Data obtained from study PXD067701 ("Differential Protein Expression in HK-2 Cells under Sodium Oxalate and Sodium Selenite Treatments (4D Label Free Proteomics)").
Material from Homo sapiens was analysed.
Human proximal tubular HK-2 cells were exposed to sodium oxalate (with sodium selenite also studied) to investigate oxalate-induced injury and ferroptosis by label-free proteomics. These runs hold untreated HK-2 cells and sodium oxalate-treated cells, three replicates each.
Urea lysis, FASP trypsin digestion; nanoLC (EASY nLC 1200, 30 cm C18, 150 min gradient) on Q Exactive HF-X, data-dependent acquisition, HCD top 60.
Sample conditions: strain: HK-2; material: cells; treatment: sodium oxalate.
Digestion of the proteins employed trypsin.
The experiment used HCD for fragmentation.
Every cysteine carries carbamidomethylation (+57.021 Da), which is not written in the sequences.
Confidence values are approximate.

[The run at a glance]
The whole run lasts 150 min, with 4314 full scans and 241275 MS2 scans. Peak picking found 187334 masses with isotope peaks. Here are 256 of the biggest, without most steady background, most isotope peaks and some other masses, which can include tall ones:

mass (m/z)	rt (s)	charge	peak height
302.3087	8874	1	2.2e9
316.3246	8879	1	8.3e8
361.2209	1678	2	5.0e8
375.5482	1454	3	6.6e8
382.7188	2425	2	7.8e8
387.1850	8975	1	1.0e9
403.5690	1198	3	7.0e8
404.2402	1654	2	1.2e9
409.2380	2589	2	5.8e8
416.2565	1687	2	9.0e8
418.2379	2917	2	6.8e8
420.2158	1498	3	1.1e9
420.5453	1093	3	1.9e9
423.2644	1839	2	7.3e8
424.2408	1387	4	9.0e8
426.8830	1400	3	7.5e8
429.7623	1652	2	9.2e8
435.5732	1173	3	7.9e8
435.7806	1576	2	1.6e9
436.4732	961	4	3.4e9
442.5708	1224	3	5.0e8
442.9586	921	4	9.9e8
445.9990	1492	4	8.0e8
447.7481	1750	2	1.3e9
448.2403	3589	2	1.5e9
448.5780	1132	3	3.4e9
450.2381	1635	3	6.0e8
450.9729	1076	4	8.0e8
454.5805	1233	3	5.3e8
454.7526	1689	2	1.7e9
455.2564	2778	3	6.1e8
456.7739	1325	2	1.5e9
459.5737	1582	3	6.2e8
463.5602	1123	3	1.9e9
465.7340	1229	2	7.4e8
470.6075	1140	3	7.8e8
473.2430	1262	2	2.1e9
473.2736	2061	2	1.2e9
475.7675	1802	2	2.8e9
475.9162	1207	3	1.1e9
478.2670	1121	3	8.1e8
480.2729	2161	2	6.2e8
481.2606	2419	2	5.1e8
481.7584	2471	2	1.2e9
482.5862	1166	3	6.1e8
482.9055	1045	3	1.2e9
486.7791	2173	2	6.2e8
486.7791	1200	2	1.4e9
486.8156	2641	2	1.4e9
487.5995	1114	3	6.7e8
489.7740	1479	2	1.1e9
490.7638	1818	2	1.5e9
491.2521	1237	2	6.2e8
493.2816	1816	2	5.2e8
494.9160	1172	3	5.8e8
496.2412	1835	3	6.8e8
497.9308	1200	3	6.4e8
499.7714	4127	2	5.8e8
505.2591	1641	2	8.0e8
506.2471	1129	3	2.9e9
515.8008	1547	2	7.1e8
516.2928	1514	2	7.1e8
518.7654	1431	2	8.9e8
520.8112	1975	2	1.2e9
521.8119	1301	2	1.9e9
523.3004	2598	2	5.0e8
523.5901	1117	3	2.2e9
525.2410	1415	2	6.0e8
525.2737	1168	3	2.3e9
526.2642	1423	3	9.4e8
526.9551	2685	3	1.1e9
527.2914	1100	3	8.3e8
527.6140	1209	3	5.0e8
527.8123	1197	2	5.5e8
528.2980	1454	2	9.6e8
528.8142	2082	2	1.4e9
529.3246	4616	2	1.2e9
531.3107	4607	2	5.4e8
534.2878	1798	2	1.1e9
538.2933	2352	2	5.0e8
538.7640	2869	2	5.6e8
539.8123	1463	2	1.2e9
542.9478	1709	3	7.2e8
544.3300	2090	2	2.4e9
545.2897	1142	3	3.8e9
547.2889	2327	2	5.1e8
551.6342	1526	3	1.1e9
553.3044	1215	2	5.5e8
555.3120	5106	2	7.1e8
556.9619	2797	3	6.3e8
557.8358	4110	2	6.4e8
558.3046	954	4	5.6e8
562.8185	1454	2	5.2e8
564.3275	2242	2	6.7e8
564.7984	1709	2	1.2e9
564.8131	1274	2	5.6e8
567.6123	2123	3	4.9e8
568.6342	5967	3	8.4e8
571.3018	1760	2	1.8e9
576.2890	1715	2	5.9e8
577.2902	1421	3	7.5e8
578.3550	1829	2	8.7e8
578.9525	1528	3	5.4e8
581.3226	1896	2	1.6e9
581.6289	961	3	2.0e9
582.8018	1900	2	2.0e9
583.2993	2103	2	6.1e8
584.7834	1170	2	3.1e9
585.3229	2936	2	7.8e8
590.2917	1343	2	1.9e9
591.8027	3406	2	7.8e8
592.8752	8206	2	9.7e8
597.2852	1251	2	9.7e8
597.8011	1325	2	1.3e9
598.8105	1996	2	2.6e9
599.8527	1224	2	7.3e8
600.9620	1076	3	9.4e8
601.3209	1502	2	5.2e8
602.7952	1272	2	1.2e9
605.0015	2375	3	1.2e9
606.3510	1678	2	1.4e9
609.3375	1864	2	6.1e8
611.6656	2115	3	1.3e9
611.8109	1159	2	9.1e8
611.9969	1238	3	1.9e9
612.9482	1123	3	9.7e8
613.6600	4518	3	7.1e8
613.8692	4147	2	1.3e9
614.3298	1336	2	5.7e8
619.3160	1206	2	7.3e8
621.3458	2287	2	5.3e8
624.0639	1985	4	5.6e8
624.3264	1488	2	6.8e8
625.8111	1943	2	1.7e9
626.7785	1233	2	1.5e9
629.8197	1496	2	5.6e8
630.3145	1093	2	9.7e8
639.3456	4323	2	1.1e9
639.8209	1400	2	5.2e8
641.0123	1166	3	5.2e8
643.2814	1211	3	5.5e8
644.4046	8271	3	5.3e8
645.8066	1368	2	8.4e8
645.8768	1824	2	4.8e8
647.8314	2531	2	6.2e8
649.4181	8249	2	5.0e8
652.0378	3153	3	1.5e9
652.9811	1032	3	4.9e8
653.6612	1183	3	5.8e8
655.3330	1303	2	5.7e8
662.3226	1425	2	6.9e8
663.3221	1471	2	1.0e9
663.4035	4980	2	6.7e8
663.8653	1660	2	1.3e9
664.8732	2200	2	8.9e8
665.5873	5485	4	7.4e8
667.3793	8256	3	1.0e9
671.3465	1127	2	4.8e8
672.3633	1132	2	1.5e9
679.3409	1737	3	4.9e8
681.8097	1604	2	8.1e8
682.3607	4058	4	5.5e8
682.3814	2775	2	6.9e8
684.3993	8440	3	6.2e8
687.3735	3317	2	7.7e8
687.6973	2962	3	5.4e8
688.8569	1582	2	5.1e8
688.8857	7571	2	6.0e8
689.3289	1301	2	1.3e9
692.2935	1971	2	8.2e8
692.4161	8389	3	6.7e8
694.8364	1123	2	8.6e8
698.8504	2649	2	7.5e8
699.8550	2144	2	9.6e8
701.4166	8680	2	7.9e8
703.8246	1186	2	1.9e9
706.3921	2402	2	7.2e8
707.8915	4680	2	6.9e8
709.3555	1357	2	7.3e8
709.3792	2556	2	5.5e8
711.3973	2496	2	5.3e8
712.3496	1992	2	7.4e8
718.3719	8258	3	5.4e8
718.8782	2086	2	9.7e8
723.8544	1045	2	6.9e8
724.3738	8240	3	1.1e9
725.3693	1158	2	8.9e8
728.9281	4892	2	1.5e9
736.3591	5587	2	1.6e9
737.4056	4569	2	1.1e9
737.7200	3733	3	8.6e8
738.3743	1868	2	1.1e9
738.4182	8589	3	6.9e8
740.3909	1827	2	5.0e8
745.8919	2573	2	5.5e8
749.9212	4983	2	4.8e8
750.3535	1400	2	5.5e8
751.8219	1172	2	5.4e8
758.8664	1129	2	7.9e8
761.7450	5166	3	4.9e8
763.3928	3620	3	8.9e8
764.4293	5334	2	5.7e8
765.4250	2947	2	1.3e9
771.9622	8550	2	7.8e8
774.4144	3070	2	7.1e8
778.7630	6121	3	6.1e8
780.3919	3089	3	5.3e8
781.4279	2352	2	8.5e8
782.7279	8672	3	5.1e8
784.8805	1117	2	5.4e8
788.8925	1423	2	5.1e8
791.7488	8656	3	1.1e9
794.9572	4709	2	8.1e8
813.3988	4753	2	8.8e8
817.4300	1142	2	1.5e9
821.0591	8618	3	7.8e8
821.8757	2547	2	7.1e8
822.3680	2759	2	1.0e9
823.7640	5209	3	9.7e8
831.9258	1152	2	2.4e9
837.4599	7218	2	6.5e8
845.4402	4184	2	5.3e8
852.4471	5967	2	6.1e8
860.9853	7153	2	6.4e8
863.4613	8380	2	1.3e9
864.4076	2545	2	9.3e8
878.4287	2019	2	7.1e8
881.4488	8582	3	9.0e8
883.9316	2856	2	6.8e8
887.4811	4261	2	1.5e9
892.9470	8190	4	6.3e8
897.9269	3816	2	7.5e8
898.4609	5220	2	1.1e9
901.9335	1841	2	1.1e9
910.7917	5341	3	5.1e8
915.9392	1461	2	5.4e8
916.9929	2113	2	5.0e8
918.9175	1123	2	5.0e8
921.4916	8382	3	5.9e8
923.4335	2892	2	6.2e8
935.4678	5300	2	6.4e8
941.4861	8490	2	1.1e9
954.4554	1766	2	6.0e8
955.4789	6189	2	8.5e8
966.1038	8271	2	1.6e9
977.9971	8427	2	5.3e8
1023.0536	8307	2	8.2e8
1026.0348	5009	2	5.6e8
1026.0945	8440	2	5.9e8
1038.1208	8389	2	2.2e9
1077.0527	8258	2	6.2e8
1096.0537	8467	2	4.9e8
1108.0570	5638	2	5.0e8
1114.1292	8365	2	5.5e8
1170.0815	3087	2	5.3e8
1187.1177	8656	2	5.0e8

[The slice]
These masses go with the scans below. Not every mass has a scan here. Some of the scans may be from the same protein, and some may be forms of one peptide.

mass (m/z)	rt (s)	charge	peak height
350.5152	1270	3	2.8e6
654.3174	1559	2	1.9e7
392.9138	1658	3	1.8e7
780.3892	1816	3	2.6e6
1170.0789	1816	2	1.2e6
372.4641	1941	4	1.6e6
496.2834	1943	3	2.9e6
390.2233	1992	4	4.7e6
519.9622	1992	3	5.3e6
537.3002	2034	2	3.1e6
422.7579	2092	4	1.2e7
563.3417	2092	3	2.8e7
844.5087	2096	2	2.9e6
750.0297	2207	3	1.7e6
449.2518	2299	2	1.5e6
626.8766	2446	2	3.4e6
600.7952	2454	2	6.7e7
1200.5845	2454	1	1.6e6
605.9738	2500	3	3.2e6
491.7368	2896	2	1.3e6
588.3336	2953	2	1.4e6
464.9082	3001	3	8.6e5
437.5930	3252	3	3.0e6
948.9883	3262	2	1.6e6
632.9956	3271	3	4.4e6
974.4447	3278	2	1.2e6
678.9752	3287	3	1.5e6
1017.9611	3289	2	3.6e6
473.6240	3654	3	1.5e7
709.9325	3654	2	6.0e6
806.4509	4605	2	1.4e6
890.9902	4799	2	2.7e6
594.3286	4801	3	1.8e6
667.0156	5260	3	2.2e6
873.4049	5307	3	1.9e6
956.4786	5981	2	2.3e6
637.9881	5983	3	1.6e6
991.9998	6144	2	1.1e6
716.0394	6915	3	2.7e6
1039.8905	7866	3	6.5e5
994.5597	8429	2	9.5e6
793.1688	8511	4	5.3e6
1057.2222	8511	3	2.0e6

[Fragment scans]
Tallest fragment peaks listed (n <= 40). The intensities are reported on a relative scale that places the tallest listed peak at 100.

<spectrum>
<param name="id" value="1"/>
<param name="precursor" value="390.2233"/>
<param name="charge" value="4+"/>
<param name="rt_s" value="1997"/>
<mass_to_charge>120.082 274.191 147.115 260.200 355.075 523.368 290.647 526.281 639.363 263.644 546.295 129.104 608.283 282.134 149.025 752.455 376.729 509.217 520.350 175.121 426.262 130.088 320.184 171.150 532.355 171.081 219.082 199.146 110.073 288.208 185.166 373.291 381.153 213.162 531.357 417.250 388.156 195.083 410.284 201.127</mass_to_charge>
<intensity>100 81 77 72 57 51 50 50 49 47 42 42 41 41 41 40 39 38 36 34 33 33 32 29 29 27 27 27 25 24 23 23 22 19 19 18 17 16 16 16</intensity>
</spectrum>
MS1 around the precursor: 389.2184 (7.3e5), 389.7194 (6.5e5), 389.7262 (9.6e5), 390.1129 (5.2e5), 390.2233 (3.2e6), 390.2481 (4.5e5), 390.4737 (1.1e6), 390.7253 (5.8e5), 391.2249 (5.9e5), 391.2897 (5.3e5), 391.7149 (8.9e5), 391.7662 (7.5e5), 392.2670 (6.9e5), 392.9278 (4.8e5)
Interpretation: AGHDQVVVLLHDVR (very high)
Labelled peaks: 175.121 y1; 274.191 y2; 526.281 y4; 263.644 y4²⁺; 639.363 y5; 320.184 y5²⁺; 752.455 y6; 376.729 y6²⁺; 426.262 y7²⁺; 381.153 b4; 509.217 b5; 608.283 b6; 417.250 y7-H2O²⁺; 110.073 immonium H

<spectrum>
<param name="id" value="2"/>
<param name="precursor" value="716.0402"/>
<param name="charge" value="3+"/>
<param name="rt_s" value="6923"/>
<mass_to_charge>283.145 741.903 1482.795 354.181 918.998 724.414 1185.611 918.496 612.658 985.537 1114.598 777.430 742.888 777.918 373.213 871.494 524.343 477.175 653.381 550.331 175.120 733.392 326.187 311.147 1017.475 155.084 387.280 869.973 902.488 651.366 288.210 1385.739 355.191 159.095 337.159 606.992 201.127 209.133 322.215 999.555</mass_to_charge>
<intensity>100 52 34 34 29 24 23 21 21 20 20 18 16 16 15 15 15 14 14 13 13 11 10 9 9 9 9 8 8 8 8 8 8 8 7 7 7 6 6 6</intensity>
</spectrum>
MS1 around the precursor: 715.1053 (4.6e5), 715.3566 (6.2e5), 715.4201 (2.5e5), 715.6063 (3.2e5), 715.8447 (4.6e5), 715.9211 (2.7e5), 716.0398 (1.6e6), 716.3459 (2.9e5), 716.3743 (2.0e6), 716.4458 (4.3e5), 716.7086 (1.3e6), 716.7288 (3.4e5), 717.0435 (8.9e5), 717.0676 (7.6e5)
Interpretation: FYPGQAPSLAENFAEHVLR (high)
Labelled peaks: 175.120 y1; 288.210 y2; 387.280 y3; 524.343 y4; 653.381 y5; 724.414 y6; 871.494 y7; 985.537 y8; 1114.598 y9; 1185.611 y10; 1385.739 y12; 1482.795 y13; 741.903 y13²⁺; 777.430 y14²⁺; 869.973 y16²⁺; 918.496 y17²⁺; 612.658 y17³⁺; 311.147 b2; 733.392 y13-NH3²⁺; 283.145 a2; 155.084 PG internal; 201.127 SL internal; 354.181 PGQA internal; 918.998 y17²⁺ isotope

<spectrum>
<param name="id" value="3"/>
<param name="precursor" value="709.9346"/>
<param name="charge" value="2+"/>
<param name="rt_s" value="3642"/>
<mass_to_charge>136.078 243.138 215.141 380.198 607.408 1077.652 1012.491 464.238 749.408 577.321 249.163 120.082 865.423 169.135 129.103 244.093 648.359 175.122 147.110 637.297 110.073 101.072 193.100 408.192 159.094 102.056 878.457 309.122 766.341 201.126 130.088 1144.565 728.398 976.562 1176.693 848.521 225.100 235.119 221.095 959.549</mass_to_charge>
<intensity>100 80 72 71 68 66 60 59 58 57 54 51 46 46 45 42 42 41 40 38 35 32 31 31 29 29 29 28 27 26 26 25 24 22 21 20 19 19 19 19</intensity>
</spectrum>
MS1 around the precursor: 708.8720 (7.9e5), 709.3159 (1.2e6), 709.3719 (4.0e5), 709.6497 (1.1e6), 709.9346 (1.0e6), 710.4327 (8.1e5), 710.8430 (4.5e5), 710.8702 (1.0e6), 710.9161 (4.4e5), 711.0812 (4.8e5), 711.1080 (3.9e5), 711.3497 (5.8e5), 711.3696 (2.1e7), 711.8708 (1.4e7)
Interpretation: ELVTQQLPHLLK (high)
Labelled peaks: 147.110 y1; 848.521 y7; 976.562 y8; 1077.652 y9; 1176.693 y10; 243.138 b2; 130.088 y1-NH3; 959.549 y8-NH3; 102.056 a1; 215.141 a2; 110.073 immonium H

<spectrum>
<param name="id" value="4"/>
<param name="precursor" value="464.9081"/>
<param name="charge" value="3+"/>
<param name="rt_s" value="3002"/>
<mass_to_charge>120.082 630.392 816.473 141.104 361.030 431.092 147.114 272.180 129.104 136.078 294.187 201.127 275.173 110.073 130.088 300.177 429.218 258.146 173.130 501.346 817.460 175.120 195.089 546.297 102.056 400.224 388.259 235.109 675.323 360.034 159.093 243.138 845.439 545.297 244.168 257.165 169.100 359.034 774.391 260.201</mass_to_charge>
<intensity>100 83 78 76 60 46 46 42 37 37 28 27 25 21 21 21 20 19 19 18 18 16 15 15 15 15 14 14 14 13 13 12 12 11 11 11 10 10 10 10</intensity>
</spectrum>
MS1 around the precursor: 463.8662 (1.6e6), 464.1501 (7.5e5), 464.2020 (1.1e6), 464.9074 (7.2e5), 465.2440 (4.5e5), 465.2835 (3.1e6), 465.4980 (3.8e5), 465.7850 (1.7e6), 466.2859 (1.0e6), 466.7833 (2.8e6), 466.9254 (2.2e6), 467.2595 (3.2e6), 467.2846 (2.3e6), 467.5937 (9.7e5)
Interpretation: DGLVYAVEFSHR (low); KASTKDSESPSQK (very low)
Different peptides fit this precursor.
Labelled peaks (best match): 175.120 y1; 675.323 y5; 774.391 y6; 845.439 y7; 258.146 a3; 102.056 immonium E; 110.073 immonium H; 120.082 immonium F; 136.078 immonium Y

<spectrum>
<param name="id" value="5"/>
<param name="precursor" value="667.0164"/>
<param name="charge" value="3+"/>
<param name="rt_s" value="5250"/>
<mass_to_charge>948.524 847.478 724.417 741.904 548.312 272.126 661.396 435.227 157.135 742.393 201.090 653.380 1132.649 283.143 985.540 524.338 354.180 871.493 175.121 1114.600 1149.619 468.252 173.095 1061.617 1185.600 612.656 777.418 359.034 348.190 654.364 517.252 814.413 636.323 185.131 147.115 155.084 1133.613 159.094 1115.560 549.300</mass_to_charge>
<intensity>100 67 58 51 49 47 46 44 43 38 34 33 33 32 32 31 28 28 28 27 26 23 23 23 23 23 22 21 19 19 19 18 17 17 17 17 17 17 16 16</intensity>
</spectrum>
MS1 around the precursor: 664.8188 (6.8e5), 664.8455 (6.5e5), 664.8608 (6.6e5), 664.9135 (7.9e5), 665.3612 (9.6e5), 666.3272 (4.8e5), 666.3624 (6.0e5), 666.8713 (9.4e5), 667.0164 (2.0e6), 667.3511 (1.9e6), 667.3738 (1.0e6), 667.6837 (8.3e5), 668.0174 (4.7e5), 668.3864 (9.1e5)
Against scan 2, the neutral mass is about 147.07 Da lighter. Shared peaks include that scan's y6, y7, y8, y9, y10, y13²⁺, y14²⁺ and y17³⁺.
Interpretation: YPGQAPSLAENFAEHVLR (high)
Labelled peaks: 175.121 y1; 524.338 y4; 653.380 y5; 724.417 y6; 871.493 y7; 985.540 y8; 1114.600 y9; 1185.600 y10; 741.904 y13²⁺; 777.418 y14²⁺; 612.656 y17³⁺; 517.252 b5; 814.413 b8; 283.143 PGQ internal; 354.180 PGQA internal

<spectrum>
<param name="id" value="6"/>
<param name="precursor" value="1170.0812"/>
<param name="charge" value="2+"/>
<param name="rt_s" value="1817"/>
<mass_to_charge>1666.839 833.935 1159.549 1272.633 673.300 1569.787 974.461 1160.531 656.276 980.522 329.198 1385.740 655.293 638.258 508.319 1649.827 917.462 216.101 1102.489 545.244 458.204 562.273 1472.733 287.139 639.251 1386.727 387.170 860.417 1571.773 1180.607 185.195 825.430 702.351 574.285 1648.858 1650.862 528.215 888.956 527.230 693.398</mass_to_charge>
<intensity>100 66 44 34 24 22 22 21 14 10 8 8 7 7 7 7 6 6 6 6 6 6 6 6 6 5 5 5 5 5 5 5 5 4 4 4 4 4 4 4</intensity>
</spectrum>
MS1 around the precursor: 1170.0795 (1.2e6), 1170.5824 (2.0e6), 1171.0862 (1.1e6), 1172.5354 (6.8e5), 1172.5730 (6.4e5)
Interpretation: SQASGNQPPSILGQGGSAQNMGPR (very high)
Labelled peaks: 329.198 y3; 574.285 y5; 702.351 y6; 860.417 y8; 974.461 y10; 1159.549 y12; 1272.633 y13; 1385.740 y14; 1472.733 y15; 1569.787 y16; 1666.839 y17; 833.935 y17²⁺; 216.101 b2; 287.139 b3; 545.244 b6; 673.300 b7; 1180.607 b12; 1648.858 y17-H2O; 1649.827 y17-NH3; 825.430 y17-NH3²⁺; 888.956 y18-H2O²⁺; 527.230 b6-H2O; 528.215 b6-NH3; 655.293 b7-H2O; 656.276 b7-NH3; 387.170 SGNQ internal; 508.319 PPSIL internal

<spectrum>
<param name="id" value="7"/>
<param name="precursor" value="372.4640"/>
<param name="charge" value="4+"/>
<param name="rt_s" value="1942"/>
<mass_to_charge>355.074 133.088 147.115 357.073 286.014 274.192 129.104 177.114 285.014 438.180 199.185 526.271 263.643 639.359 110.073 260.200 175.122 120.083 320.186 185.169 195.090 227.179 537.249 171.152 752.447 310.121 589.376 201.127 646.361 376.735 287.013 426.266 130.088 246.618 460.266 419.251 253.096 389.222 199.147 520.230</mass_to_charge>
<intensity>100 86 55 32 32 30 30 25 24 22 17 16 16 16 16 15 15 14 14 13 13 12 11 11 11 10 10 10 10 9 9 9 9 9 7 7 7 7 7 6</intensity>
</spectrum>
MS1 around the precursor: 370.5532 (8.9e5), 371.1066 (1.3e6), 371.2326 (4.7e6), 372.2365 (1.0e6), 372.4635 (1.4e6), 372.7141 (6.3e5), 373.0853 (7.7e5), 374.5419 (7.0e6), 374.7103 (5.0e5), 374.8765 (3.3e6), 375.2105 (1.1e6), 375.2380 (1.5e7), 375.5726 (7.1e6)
Relative to scan 1, this peptide measures about 71.04 Da lighter. The peaks in common include scan 1's y2, y4, y4²⁺, y5, y5²⁺, y6, y6²⁺ and y7²⁺. Shifted by that mass: scan 1's b4 to 310.121 (b3 here), b5 to 438.180 (b4 here), b6 to 537.249 (b5 here).
Interpretation: GHDQVVVLLHDVR (very high)
Labelled peaks: 175.122 y1; 274.192 y2; 389.222 y3; 526.271 y4; 263.643 y4²⁺; 639.359 y5; 320.186 y5²⁺; 752.447 y6; 376.735 y6²⁺; 426.266 y7²⁺; 195.090 b2; 310.121 b3; 438.180 b4; 537.249 b5; 520.230 b5-NH3; 110.073 immonium H

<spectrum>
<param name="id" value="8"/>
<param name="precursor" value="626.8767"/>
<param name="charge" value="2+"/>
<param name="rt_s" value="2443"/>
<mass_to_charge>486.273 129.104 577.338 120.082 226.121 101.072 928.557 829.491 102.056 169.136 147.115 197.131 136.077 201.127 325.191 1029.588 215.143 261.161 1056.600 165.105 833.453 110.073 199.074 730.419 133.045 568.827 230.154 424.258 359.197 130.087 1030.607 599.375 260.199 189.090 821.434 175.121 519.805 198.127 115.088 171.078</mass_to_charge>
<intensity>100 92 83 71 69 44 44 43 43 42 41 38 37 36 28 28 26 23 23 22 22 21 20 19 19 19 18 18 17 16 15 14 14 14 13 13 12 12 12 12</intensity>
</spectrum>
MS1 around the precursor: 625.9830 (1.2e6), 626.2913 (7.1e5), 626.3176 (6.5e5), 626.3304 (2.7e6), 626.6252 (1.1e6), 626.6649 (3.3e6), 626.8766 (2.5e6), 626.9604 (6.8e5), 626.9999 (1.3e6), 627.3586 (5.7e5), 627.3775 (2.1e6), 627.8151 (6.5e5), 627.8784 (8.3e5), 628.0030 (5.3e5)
Interpretation: VPQVVNVQELK (very high)
Labelled peaks: 147.115 y1; 260.199 y2; 730.419 y6; 829.491 y7; 928.557 y8; 577.338 y10²⁺; 197.131 b2; 325.191 b3; 424.258 b4; 129.104 y1-H2O; 130.087 y1-NH3; 519.805 y9-H2O²⁺; 568.827 y10-NH3²⁺; 169.136 a2; 101.072 immonium Q; 102.056 immonium E

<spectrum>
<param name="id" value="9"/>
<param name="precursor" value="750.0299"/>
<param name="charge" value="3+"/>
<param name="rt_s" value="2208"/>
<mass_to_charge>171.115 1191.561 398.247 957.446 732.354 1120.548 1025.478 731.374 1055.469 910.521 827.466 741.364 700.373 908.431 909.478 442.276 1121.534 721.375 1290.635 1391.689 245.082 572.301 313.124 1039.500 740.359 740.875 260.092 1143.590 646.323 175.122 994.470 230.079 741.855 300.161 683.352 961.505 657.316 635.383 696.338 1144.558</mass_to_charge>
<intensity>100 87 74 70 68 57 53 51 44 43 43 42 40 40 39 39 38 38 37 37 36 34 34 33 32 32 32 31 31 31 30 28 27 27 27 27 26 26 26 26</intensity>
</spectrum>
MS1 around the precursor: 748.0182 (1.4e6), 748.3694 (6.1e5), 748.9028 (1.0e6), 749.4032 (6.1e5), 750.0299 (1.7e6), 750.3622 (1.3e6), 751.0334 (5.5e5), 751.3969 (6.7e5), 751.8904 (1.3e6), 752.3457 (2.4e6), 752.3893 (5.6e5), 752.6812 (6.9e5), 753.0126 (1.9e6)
Interpretation: AVEADEELTVAYGYDHSPPGK (high)
Labelled peaks: 398.247 y4; 957.446 y9; 1191.561 y11; 1290.635 y12; 1391.689 y13; 696.338 y13²⁺; 171.115 b2; 300.161 b3; 1039.500 b10-H2O

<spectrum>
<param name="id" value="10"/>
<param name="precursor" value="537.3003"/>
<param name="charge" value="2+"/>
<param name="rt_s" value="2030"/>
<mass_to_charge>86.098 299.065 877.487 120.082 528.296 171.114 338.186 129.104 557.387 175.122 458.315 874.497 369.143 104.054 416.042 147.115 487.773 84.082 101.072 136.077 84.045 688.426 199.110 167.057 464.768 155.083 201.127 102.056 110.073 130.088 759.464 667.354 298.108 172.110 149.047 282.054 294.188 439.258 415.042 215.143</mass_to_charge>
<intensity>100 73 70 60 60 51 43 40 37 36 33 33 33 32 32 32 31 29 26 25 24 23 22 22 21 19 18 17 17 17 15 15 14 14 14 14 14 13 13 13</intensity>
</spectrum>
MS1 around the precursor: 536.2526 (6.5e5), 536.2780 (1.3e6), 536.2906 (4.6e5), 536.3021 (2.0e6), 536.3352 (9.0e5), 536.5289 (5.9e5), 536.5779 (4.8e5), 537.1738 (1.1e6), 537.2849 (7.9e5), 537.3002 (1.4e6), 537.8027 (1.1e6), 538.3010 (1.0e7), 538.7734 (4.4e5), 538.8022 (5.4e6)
Interpretation: QADAMVLVAR (very high)
Labelled peaks: 175.122 y1; 458.315 y4; 557.387 y5; 688.426 y6; 759.464 y7; 874.497 y8; 298.108 b3-NH3; 369.143 b4-NH3; 101.072 a1; 172.110 a2; 528.296 p-H2O²⁺; 84.045 immonium Q-NH3; 86.098 immonium L/I; 104.054 immonium M

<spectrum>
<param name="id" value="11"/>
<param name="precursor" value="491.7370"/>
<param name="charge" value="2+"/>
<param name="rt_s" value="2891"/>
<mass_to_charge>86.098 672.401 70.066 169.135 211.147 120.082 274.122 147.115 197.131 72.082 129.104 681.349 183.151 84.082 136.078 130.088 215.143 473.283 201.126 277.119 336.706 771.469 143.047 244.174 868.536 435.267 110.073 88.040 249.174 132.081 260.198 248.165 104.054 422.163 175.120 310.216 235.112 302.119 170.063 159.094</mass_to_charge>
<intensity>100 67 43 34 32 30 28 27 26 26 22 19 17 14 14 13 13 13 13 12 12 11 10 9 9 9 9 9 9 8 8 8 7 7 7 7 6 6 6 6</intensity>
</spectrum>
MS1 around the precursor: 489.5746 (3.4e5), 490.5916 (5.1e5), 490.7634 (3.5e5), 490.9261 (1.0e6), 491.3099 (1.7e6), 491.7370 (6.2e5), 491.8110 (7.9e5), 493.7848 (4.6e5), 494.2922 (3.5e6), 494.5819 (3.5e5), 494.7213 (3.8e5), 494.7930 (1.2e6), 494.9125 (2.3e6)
Interpretation: no peptide assigned

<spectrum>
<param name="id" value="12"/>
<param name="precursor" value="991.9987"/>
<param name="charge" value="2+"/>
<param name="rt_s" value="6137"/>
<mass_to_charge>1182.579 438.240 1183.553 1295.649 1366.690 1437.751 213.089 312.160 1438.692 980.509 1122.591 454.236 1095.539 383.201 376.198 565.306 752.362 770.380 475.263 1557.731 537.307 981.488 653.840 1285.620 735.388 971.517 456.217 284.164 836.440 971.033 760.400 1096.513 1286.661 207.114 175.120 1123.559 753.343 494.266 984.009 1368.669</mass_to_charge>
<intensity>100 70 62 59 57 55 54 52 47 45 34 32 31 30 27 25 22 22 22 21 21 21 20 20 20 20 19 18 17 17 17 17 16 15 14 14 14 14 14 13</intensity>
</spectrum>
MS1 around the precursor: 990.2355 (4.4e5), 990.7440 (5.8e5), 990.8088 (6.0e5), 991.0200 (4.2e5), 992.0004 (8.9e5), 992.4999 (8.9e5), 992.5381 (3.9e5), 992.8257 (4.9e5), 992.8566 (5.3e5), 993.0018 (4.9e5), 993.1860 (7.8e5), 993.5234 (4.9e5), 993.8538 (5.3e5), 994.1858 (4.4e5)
Interpretation: AYPDVAALSDGYWVVSNR (high)
Labelled peaks: 175.120 y1; 376.198 y3; 475.263 y4; 980.509 y8; 1095.539 y9; 1182.579 y10; 1295.649 y11; 1366.690 y12; 1437.751 y13; 760.400 y14-NH3²⁺; 207.114 a2; 312.160 PDV internal; 454.236 PDVAA internal

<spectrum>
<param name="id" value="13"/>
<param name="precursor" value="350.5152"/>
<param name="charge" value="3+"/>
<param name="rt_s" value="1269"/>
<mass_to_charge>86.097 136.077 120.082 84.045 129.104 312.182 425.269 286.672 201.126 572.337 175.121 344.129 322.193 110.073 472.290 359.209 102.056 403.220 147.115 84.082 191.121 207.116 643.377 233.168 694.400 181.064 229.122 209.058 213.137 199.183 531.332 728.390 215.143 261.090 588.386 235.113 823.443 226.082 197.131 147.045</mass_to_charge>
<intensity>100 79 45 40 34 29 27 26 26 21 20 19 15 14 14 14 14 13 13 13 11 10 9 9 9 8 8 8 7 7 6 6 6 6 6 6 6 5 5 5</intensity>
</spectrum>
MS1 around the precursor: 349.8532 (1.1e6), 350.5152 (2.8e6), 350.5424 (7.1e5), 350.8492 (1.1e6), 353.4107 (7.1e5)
Interpretation: ENYAFLHR (very high)
Labelled peaks: 175.121 y1; 312.182 y2; 425.269 y3; 213.137 y3²⁺; 572.337 y4; 286.672 y4²⁺; 643.377 y5; 322.193 y5²⁺; 226.082 b2-H2O; 102.056 a1; 207.116 YA-CO internal; 235.113 YA internal; 84.045 immonium E-H2O; 86.097 immonium L/I; 110.073 immonium H; 120.082 immonium F; 136.077 immonium Y

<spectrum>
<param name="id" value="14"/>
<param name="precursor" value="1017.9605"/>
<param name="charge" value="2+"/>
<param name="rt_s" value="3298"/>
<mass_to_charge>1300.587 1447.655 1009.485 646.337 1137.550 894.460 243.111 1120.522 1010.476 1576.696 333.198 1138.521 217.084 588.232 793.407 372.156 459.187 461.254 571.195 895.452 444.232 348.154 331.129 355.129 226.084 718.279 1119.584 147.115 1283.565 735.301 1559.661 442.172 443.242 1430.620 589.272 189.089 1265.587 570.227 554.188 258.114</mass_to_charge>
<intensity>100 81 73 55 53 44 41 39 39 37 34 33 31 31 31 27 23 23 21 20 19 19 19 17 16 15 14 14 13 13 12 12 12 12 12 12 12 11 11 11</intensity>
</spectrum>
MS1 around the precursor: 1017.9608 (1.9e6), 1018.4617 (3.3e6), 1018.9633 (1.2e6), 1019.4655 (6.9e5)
Interpretation: SENQEFYQDTFGQQWK (very high)
Labelled peaks: 147.115 y1; 333.198 y2; 461.254 y3; 646.337 y5; 793.407 y6; 894.460 y7; 1009.485 y8; 1137.550 y9; 1300.587 y10; 1447.655 y11; 1576.696 y12; 217.084 b2; 331.129 b3; 459.187 b4; 588.232 b5; 735.301 b6; 443.242 y3-H2O; 444.232 y3-NH3; 1120.522 y9-NH3; 1283.565 y10-NH3; 570.227 b5-H2O; 571.195 b5-NH3; 718.279 b6-NH3; 189.089 a2; 243.111 NQ internal; 258.114 QE internal; 372.156 ENQ internal

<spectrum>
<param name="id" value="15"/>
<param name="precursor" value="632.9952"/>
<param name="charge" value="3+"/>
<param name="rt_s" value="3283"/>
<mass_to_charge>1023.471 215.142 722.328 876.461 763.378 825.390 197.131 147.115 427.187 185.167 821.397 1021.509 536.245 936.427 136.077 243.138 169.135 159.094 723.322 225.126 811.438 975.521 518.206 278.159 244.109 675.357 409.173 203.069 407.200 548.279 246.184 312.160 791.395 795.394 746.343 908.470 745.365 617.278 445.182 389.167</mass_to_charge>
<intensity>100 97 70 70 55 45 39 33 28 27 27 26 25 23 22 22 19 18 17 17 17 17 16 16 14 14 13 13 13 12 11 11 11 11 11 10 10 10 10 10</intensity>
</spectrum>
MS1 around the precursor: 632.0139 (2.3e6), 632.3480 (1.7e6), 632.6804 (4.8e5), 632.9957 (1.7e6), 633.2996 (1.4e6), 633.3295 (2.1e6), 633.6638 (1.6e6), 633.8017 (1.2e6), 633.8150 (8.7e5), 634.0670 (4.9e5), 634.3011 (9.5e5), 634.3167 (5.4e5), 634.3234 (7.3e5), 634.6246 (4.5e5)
Interpretation: AKFEEYGPVIECDIVK (high)
Labelled peaks: 147.115 y1; 246.184 y2; 763.378 y6; 876.461 y7; 975.521 y8; 825.390 b7; 1021.509 b9; 745.365 y6-H2O; 746.343 y6-NH3; 136.077 immonium Y

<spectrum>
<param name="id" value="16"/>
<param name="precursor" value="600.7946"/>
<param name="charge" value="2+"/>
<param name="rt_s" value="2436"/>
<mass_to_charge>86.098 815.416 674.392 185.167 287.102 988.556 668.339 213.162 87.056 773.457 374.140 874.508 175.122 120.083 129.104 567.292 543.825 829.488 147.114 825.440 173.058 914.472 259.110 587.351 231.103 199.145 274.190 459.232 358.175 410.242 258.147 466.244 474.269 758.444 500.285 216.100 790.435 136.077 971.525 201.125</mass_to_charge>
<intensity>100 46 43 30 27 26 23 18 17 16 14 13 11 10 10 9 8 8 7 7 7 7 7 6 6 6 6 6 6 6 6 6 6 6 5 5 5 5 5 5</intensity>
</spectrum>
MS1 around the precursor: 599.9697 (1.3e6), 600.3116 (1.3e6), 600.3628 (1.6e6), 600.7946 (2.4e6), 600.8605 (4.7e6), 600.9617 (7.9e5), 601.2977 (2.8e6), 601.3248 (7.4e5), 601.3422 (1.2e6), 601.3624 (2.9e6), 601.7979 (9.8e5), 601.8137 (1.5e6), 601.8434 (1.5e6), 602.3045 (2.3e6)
Interpretation: DGNVFTTGFSR (very high)
Labelled peaks: 175.122 y1; 466.244 y4; 567.292 y5; 668.339 y6; 815.416 y7; 914.472 y8; 173.058 b2; 287.102 b3; 259.110 a3; 87.056 immonium N; 120.083 immonium F

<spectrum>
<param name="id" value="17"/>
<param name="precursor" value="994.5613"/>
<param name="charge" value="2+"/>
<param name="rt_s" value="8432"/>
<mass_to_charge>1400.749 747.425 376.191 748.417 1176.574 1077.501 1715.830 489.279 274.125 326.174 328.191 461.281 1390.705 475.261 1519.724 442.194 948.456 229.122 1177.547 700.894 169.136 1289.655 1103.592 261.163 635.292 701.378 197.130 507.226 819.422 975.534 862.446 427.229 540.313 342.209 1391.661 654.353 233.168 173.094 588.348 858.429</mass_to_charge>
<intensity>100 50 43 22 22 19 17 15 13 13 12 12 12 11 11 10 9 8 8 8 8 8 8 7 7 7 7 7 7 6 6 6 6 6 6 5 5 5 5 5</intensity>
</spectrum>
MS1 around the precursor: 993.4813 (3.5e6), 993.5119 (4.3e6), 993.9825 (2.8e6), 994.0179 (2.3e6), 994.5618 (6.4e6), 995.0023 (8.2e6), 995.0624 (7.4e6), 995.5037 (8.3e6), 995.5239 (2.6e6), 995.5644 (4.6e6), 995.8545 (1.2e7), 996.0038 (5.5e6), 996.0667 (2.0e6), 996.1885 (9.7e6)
Interpretation: FLDLVPSLQLDPAQIYR (very high)
Labelled peaks: 747.425 y6; 862.446 y7; 975.534 y8; 1103.592 y9; 1400.749 y12; 700.894 y12²⁺; 261.163 b2; 376.191 b3; 489.279 b4; 588.348 b5; 233.168 a2; 461.281 a4; 169.136 VP-CO internal; 197.130 VP internal; 229.122 LD internal; 326.174 LDP internal; 328.191 DLV internal; 342.209 LDL internal; 654.353 PSLQLD internal
Likely interfering peptide: ICPVETLVEEAIQCAEK, 2+, precursor 995.00. Ions: 274.125 b2; 507.226 y4; 635.292 y5; 948.456 y8; 1077.501 y9; 1176.574 y10; 1289.655 y11; 1390.705 y12

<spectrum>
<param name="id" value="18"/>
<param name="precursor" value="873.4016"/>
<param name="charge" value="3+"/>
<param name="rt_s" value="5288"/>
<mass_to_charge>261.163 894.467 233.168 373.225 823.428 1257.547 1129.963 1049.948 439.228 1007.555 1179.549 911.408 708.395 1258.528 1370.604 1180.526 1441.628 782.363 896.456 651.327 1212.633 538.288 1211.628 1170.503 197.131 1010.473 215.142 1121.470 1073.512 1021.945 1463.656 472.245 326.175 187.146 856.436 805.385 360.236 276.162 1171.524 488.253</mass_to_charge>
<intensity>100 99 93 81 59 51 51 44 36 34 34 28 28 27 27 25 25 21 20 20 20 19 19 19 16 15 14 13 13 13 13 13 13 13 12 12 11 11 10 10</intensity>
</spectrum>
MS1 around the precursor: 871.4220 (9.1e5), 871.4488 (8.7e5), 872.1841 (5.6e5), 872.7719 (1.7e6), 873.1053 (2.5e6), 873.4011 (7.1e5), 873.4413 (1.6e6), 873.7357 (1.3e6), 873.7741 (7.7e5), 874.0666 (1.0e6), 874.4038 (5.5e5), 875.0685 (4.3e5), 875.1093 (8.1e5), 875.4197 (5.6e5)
Interpretation: LFVCGGFDGSHAISCVEMYDPTR (very high)
Labelled peaks: 276.162 y2; 373.225 y3; 488.253 y4; 651.327 y5; 782.363 y6; 911.408 y7; 1010.473 y8; 1170.503 y9; 1257.547 y10; 1370.604 y11; 1441.628 y12; 1049.948 y19²⁺; 1129.963 y20²⁺; 261.163 b2; 360.236 b3; 1121.470 y20-NH3²⁺; 233.168 a2

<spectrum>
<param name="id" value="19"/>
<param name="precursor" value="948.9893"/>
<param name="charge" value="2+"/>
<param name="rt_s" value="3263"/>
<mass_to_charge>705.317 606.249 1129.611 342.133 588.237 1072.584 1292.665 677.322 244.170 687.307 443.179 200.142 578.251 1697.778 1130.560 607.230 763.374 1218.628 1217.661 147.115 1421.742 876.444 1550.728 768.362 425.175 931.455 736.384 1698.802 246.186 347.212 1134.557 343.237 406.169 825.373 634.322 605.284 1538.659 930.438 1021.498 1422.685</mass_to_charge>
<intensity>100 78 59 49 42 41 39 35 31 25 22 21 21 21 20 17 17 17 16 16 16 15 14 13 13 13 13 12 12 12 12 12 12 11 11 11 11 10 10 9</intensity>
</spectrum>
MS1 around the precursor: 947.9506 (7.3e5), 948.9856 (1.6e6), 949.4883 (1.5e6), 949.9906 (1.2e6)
Same neutral mass as scan 15, at another charge and at about the same time. The peaks in common include that scan's b7, b9, y1, y2, y6 and y7.
Interpretation: AKFEEYGPVIECDIVK (very high)
Labelled peaks: 147.115 y1; 246.186 y2; 634.322 y5; 763.374 y6; 876.444 y7; 1072.584 y9; 1129.611 y10; 1292.665 y11; 1550.728 y13; 1697.778 y14; 200.142 b2; 347.212 b3; 605.284 b5; 768.362 b6; 825.373 b7; 1021.498 b9; 1538.659 b13

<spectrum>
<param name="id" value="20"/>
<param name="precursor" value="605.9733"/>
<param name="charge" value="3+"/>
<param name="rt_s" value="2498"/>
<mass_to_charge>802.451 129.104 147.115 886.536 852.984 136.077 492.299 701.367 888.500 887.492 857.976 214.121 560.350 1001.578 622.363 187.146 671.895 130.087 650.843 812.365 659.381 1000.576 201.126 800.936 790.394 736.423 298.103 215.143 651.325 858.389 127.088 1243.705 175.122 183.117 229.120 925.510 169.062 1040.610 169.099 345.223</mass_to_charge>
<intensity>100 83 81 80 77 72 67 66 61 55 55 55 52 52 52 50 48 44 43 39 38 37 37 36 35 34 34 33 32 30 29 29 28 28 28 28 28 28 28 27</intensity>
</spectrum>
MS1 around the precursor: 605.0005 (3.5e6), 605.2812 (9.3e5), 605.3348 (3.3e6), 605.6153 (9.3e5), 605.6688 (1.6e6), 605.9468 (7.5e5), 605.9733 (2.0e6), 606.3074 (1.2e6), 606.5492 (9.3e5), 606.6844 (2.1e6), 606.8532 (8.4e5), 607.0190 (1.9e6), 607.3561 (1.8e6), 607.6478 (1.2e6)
Interpretation: EGEVTTMNHEDLSLLK (high)
Labelled peaks: 147.115 y1; 187.146 y3²⁺; 650.843 y11²⁺; 701.367 y12²⁺; 129.104 y1-H2O; 130.087 y1-NH3; 169.062 b2-H2O; 298.103 b3-H2O

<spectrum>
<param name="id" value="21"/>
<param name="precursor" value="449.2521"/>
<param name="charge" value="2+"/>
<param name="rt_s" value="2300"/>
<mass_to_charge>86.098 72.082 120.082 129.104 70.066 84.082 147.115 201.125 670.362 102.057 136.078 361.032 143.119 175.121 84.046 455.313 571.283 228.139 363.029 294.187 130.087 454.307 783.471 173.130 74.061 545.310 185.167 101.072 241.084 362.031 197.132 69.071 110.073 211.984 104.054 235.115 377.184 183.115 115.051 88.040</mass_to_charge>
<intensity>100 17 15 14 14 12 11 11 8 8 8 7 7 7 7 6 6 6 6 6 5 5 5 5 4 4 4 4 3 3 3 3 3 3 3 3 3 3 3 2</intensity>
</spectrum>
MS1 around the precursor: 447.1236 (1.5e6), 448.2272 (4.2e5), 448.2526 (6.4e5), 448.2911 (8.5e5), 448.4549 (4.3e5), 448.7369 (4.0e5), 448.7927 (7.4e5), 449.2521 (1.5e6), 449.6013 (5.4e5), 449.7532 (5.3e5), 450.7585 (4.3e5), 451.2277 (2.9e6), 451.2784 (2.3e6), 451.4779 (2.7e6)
Interpretation: GGLVNYFK (moderate); NLVFYNK (very low)
Different peptides fit this precursor.
Labelled peaks (best match): 147.115 y1; 294.187 y2; 571.283 y4; 670.362 y5; 115.051 b2; 228.139 b3; 129.104 y1-H2O; 130.087 y1-NH3; 377.184 VNY internal; 72.082 immonium V; 84.082 immonium K-NH3; 86.098 immonium L/I; 120.082 immonium F; 136.078 immonium Y

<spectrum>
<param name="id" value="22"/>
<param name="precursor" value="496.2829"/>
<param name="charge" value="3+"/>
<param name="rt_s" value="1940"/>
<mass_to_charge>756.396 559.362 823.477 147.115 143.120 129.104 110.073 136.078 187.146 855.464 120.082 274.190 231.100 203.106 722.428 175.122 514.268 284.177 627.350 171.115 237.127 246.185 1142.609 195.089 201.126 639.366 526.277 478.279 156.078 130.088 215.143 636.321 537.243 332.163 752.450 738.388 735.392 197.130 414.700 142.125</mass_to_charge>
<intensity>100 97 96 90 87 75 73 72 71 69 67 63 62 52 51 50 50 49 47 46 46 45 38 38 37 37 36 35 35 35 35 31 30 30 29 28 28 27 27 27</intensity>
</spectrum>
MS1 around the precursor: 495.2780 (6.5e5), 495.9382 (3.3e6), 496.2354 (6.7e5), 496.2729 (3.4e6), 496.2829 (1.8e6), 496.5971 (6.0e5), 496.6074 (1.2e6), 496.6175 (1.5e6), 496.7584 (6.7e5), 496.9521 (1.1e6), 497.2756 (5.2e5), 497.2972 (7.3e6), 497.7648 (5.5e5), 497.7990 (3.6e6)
The same neutral mass as scan 7, at another charge and at about the same time. The peaks in common include scan 7's b2, b5, y1, y2, y4, y5 and y6.
Interpretation: GHDQVVVLLHDVR (very high)
Labelled peaks: 175.122 y1; 274.190 y2; 526.277 y4; 639.366 y5; 752.450 y6; 195.089 b2; 537.243 b5; 636.321 b6; 735.392 b7; 110.073 immonium H

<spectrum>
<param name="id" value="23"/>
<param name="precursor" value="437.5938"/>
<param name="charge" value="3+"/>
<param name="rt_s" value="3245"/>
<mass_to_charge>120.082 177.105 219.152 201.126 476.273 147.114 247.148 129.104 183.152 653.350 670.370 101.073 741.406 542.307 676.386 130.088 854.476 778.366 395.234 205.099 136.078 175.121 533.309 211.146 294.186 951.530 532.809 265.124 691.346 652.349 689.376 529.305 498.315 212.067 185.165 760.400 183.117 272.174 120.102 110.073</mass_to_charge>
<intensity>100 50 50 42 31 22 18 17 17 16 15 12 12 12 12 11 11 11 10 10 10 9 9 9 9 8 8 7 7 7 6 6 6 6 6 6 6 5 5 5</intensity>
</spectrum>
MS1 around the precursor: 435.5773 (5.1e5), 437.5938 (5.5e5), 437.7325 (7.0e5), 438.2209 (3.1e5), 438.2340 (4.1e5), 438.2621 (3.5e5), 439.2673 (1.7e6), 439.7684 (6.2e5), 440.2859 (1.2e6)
Interpretation: FVLPLQDHTIK (high)
Labelled peaks: 147.114 y1; 498.315 y4; 741.406 y6; 854.476 y7; 951.530 y8; 476.273 y8²⁺; 532.809 y9²⁺; 247.148 b2; 129.104 y1-H2O; 130.088 y1-NH3; 219.152 a2; 183.152 LP-CO internal; 211.146 LP internal; 101.073 immonium Q; 110.073 immonium H; 120.082 immonium F; 533.309 y9²⁺ isotope

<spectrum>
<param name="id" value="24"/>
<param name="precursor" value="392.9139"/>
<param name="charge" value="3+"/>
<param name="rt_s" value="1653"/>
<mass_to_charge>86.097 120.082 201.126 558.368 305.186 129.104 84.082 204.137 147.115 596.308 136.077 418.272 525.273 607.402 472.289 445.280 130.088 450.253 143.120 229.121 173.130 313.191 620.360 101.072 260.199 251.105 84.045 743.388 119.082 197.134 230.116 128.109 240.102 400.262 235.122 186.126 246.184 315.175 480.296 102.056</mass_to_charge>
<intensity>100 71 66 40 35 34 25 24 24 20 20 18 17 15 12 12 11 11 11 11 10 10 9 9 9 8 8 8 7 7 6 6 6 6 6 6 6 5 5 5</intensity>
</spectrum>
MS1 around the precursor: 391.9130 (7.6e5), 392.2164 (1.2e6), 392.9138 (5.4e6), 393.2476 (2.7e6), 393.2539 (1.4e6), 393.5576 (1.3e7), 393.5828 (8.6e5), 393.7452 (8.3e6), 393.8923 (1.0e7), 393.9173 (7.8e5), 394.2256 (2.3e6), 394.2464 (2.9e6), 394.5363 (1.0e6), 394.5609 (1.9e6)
Interpretation: VTQQLPHLLK (low)
Labelled peaks: 147.115 y1; 260.199 y2; 607.402 y5; 201.126 b2; 129.104 y1-H2O; 130.088 y1-NH3; 480.296 y8-NH3²⁺; 450.253 b8-H2O²⁺; 173.130 a2; 84.045 immonium Q-NH3; 84.082 immonium K-NH3; 86.097 immonium L/I; 101.072 immonium Q

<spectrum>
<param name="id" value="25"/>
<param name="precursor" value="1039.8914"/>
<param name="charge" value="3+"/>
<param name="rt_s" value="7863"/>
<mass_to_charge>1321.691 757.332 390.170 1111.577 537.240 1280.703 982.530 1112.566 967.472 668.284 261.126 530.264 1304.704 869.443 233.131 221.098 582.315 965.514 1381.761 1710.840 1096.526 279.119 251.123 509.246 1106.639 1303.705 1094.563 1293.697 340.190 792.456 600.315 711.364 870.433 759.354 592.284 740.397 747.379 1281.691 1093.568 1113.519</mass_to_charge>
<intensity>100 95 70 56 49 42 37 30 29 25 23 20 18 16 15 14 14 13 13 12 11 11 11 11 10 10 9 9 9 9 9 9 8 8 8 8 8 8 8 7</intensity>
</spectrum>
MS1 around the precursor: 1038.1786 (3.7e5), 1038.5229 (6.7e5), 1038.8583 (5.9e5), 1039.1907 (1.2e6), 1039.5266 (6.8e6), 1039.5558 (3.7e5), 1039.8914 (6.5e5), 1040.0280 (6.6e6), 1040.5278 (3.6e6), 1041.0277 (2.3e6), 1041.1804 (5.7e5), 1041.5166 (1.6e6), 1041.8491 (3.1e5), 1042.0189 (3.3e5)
Interpretation: unknown

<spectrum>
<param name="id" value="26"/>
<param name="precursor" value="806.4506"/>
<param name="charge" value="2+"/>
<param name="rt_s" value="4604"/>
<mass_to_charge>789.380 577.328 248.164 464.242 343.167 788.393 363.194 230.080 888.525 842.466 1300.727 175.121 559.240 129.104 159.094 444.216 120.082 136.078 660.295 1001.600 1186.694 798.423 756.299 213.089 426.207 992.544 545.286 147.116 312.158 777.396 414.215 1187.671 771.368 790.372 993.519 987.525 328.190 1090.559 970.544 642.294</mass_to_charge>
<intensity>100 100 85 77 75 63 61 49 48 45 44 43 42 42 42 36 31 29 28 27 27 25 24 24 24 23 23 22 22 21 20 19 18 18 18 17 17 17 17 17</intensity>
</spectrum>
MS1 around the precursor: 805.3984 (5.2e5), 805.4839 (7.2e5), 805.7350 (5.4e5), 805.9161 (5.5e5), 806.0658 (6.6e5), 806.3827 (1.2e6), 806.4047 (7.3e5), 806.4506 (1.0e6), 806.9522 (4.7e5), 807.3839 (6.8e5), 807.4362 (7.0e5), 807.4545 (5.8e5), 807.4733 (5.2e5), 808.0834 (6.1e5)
Interpretation: DPVNGQITTIAVLDR (high)
Labelled peaks: 175.121 y1; 888.525 y8; 1001.600 y9; 1186.694 y11; 1300.727 y12; 213.089 b2; 312.158 b3; 426.207 b4

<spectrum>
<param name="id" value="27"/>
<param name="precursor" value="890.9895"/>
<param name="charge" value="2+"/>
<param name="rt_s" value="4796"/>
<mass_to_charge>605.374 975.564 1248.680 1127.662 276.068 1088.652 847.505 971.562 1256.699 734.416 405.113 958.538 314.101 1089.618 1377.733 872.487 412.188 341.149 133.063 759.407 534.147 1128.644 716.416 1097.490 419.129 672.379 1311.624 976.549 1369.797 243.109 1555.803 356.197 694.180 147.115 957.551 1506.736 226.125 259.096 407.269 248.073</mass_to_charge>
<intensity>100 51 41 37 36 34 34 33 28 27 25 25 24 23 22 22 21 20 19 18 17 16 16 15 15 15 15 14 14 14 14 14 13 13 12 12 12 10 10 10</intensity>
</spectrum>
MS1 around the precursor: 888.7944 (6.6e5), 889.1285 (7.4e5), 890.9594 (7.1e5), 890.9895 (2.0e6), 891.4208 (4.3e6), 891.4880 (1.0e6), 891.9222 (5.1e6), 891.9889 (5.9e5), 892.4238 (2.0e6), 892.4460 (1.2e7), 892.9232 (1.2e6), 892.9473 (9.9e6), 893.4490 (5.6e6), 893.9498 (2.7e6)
Interpretation: PQDALEGVVLSPSLEAR (very high)
Labelled peaks: 672.379 y6; 759.407 y7; 872.487 y8; 971.562 y9; 1127.662 y11; 1256.699 y12; 1369.797 y13; 226.125 b2; 341.149 b3; 412.188 b4

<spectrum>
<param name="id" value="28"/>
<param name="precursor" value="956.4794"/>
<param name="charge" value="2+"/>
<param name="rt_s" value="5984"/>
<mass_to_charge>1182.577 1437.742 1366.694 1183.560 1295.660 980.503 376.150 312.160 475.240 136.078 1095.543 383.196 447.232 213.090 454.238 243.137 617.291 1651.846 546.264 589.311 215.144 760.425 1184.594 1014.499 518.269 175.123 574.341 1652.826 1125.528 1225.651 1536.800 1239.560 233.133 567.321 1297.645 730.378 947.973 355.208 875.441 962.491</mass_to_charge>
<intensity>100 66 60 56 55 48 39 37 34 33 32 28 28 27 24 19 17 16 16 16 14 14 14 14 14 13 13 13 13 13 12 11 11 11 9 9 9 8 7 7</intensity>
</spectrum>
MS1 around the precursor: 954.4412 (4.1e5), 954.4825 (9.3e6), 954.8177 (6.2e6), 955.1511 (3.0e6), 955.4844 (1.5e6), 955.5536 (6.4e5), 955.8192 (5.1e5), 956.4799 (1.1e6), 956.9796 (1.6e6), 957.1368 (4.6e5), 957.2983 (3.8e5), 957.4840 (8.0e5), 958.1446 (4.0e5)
Compared with scan 12, the neutral mass is about 71.04 Da lighter. The peaks in common include that scan's y1, y8, y9, y10, y11, y12 and y13.
Interpretation: YPDVAALSDGYWVVSNR (very high)
Labelled peaks: 175.123 y1; 574.341 y5; 760.425 y6; 980.503 y8; 1095.543 y9; 1182.577 y10; 1295.660 y11; 1366.694 y12; 1437.742 y13; 1536.800 y14; 1651.846 y15; 376.150 b3; 546.264 b5; 617.291 b6; 730.378 b7; 962.491 y8-H2O; 233.133 a2; 518.269 a5; 589.311 a6; 947.973 p-NH3²⁺; 213.090 PD internal; 312.160 PDV internal; 383.196 PDVA internal; 454.238 PDVAA internal; 567.321 PDVAAL internal; 136.078 immonium Y

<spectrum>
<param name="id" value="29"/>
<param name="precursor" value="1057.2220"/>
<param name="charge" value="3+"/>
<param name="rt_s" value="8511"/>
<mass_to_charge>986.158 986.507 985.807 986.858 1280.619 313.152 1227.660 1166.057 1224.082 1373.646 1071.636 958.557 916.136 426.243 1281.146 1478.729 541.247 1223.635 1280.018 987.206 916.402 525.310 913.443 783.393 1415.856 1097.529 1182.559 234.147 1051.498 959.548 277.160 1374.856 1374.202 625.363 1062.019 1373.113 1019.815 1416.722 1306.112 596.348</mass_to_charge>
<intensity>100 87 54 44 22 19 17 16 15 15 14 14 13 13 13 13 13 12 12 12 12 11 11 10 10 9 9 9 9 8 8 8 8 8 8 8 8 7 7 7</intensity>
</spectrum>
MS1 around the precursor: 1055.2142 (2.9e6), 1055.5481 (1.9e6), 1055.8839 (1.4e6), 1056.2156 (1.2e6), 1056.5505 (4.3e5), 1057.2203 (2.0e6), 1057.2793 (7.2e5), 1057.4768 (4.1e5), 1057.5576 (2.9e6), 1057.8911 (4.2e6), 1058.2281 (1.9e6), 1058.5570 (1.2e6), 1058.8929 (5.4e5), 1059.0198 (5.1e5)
Interpretation: LTPISVLDHALESLDNLRPGDCIVCFSK (high)
Labelled peaks: 234.147 y2; 541.247 y4; 913.443 y7; 783.393 y13²⁺; 1062.019 y18²⁺; 1097.529 y19²⁺; 1166.057 y20²⁺; 958.557 b9-H2O

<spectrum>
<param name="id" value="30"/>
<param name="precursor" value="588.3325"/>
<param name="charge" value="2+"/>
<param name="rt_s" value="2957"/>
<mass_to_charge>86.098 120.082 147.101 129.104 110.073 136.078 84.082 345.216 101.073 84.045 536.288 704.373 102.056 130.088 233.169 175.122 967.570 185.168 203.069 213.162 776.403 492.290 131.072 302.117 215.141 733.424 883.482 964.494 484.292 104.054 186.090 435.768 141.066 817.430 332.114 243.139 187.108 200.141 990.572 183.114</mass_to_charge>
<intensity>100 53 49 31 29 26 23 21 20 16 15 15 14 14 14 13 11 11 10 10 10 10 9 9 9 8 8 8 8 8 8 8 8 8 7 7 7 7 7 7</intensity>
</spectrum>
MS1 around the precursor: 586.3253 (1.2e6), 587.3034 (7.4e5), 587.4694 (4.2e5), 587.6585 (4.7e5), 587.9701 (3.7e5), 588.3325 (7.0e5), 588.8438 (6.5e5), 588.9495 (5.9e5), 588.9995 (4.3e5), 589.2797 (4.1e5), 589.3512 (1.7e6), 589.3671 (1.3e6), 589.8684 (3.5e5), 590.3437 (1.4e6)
Interpretation: GGASGLQIFPTK (moderate)
Labelled peaks: 345.216 y3; 492.290 y4; 733.424 y6; 990.572 y9; 186.090 b3; 129.104 y1-H2O; 130.088 y1-NH3; 84.045 immonium Q-NH3; 84.082 immonium K-NH3; 86.098 immonium L/I; 101.073 immonium Q; 120.082 immonium F

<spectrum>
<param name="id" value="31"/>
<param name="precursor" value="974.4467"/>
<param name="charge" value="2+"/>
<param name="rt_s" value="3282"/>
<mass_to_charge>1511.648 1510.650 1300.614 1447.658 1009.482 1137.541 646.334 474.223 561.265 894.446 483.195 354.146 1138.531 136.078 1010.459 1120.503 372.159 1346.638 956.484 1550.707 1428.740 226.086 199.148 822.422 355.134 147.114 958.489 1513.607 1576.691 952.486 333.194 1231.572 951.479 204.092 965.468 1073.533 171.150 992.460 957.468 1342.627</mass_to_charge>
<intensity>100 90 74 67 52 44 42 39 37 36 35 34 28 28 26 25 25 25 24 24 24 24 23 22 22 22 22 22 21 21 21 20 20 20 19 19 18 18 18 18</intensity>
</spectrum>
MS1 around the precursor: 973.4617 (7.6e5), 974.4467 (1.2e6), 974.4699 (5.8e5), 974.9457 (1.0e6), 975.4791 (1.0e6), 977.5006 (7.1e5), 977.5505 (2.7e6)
Relative to scan 14, the neutral mass is about 87.03 Da lighter. Shared peaks include scan 14's y1, y2, y5, y7, y8, y9, y10 and y11. Moved by the same mass: that scan's b4 to 372.159 (b3 here).
Interpretation: ENQEFYQDTFGQQWK (very high)
Labelled peaks: 147.114 y1; 333.194 y2; 646.334 y5; 894.446 y7; 1009.482 y8; 1137.541 y9; 1300.614 y10; 1447.658 y11; 372.159 b3; 992.460 y8-NH3; 1120.503 y9-NH3; 226.086 b2-H2O; 354.146 b3-H2O; 136.078 immonium Y

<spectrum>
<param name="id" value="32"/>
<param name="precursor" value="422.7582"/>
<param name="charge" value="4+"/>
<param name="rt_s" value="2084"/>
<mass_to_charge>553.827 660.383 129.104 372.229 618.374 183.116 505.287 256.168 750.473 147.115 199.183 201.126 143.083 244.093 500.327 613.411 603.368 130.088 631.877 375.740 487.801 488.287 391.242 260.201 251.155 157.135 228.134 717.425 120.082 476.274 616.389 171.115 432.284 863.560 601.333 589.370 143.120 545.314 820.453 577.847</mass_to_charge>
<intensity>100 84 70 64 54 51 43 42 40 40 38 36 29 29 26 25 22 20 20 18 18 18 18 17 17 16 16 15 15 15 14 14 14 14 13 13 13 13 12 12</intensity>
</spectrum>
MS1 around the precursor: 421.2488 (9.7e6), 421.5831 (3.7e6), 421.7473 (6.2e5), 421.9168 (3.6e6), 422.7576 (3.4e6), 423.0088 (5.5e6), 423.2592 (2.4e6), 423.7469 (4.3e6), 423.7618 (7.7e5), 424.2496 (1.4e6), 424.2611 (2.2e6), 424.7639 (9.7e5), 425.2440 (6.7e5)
Interpretation: AAILGGVDQIHIKPGAK (very high)
Labelled peaks: 147.115 y1; 372.229 y4; 500.327 y5; 613.411 y6; 750.473 y7; 375.740 y7²⁺; 863.560 y8; 432.284 y8²⁺; 553.827 y10²⁺; 603.368 y11²⁺; 631.877 y12²⁺; 660.383 y13²⁺; 143.083 b2; 256.168 b3; 129.104 y1-H2O; 130.088 y1-NH3; 201.126 y2-NH3; 487.801 y9-NH3²⁺; 545.314 y10-NH3²⁺; 143.120 LG-CO internal; 171.115 LG internal; 251.155 IH internal

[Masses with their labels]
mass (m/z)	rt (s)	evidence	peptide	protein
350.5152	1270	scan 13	ENYAFLHR	APOBEC3B
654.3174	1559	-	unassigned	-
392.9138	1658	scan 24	VTQQLPHLLK (only a guess)	S100A13, if the peptide is right
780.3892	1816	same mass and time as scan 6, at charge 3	SQASGNQPPSILGQGGSAQNMGPR	NCOA5
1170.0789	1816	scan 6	SQASGNQPPSILGQGGSAQNMGPR	NCOA5
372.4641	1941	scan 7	GHDQVVVLLHDVR	CYBC1
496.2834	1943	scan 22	GHDQVVVLLHDVR	CYBC1
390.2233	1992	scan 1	AGHDQVVVLLHDVR	CYBC1
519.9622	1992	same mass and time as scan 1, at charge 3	AGHDQVVVLLHDVR	CYBC1
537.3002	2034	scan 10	QADAMVLVAR	NCOA5
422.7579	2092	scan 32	AAILGGVDQIHIKPGAK	FBL
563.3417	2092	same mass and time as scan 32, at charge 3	AAILGGVDQIHIKPGAK	FBL
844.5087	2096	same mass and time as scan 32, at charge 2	AAILGGVDQIHIKPGAK	FBL
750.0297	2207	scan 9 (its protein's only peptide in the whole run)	AVEADEELTVAYGYDHSPPGK	SETD7 (rests on one peptide)
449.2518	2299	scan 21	GGLVNYFK (uncertain)	SNAP29, if the peptide is right
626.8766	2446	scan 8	VPQVVNVQELK	NUP214
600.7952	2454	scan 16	DGNVFTTGFSR	CORO1C
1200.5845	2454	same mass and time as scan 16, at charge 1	DGNVFTTGFSR	CORO1C
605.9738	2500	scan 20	EGEVTTMNHEDLSLLK	SUPV3L1
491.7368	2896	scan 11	unassigned	-
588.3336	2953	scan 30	GGASGLQIFPTK (uncertain)	NUP214, if the peptide is right
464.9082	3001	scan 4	DGLVYAVEFSHR (uncertain)	FBL (or a close relative), if the peptide is right
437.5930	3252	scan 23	FVLPLQDHTIK	COPB1
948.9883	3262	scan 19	AKFEEYGPVIECDIVK	RBM4 (or a close relative)
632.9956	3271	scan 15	AKFEEYGPVIECDIVK	RBM4 (or a close relative)
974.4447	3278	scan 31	ENQEFYQDTFGQQWK	SYNCRIP
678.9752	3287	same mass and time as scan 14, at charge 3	SENQEFYQDTFGQQWK	SYNCRIP
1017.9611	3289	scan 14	SENQEFYQDTFGQQWK	SYNCRIP
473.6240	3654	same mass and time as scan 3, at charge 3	ELVTQQLPHLLK	S100A13
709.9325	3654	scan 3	ELVTQQLPHLLK	S100A13
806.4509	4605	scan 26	DPVNGQITTIAVLDR	CDH2
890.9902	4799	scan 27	PQDALEGVVLSPSLEAR	ATAD3A
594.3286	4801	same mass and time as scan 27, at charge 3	PQDALEGVVLSPSLEAR	ATAD3A
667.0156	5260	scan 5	YPGQAPSLAENFAEHVLR	BCS1L
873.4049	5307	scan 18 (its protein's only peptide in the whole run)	LFVCGGFDGSHAISCVEMYDPTR	IVNS1ABP (rests on one peptide)
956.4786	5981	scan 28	YPDVAALSDGYWVVSNR	TPP1
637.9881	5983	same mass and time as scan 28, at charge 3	YPDVAALSDGYWVVSNR	TPP1
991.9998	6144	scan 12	AYPDVAALSDGYWVVSNR	TPP1
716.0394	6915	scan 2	FYPGQAPSLAENFAEHVLR	BCS1L
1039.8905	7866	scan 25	unassigned	-
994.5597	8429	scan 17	FLDLVPSLQLDPAQIYR	APOBEC3B (or a close relative)
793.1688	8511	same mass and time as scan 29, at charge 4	LTPISVLDHALESLDNLRPGDCIVCFSK	SUPV3L1
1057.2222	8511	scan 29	LTPISVLDHALESLDNLRPGDCIVCFSK	SUPV3L1

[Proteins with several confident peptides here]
- Scans 1, 7 and 22: 2 peptides of Cytochrome b-245 chaperone 1 (CYBC1, Q9BQA9). These scans cover residues 95-108 of its 187 residues.
- Scans 2 and 5: 2 peptides of Mitochondrial chaperone BCS1 (BCS1L, Q9Y276). These scans cover residues 368-386 of its 419 residues.
- Scans 6 and 10: 2 peptides of Nuclear receptor coactivator 5 (NCOA5, Q9HCD5). These scans cover residues 283-292 and 477-500 of its 579 residues.
- Scans 12 and 28: 2 peptides of Tripeptidyl-peptidase 1 (TPP1, O14773). These scans cover residues 448-465 of its 563 residues.
- Scans 13 and 17: 2 peptides of DNA dC->dU-editing enzyme APOBEC-3B (APOBEC3B, Q9UH17). These scans cover residues 176-183 and 258-274 of its 382 residues. 1 of the peptides could also come from a close relative.
- Scans 14 and 31: 2 peptides of Heterogeneous nuclear ribonucleoprotein Q (SYNCRIP, O60506). These scans cover residues 608-623 of its 623 residues.
- Scans 20 and 29: 2 peptides of ATP-dependent RNA helicase SUPV3L1, mitochondrial (SUPV3L1, Q8IYB8). These scans cover residues 348-375 and 480-495 of its 786 residues.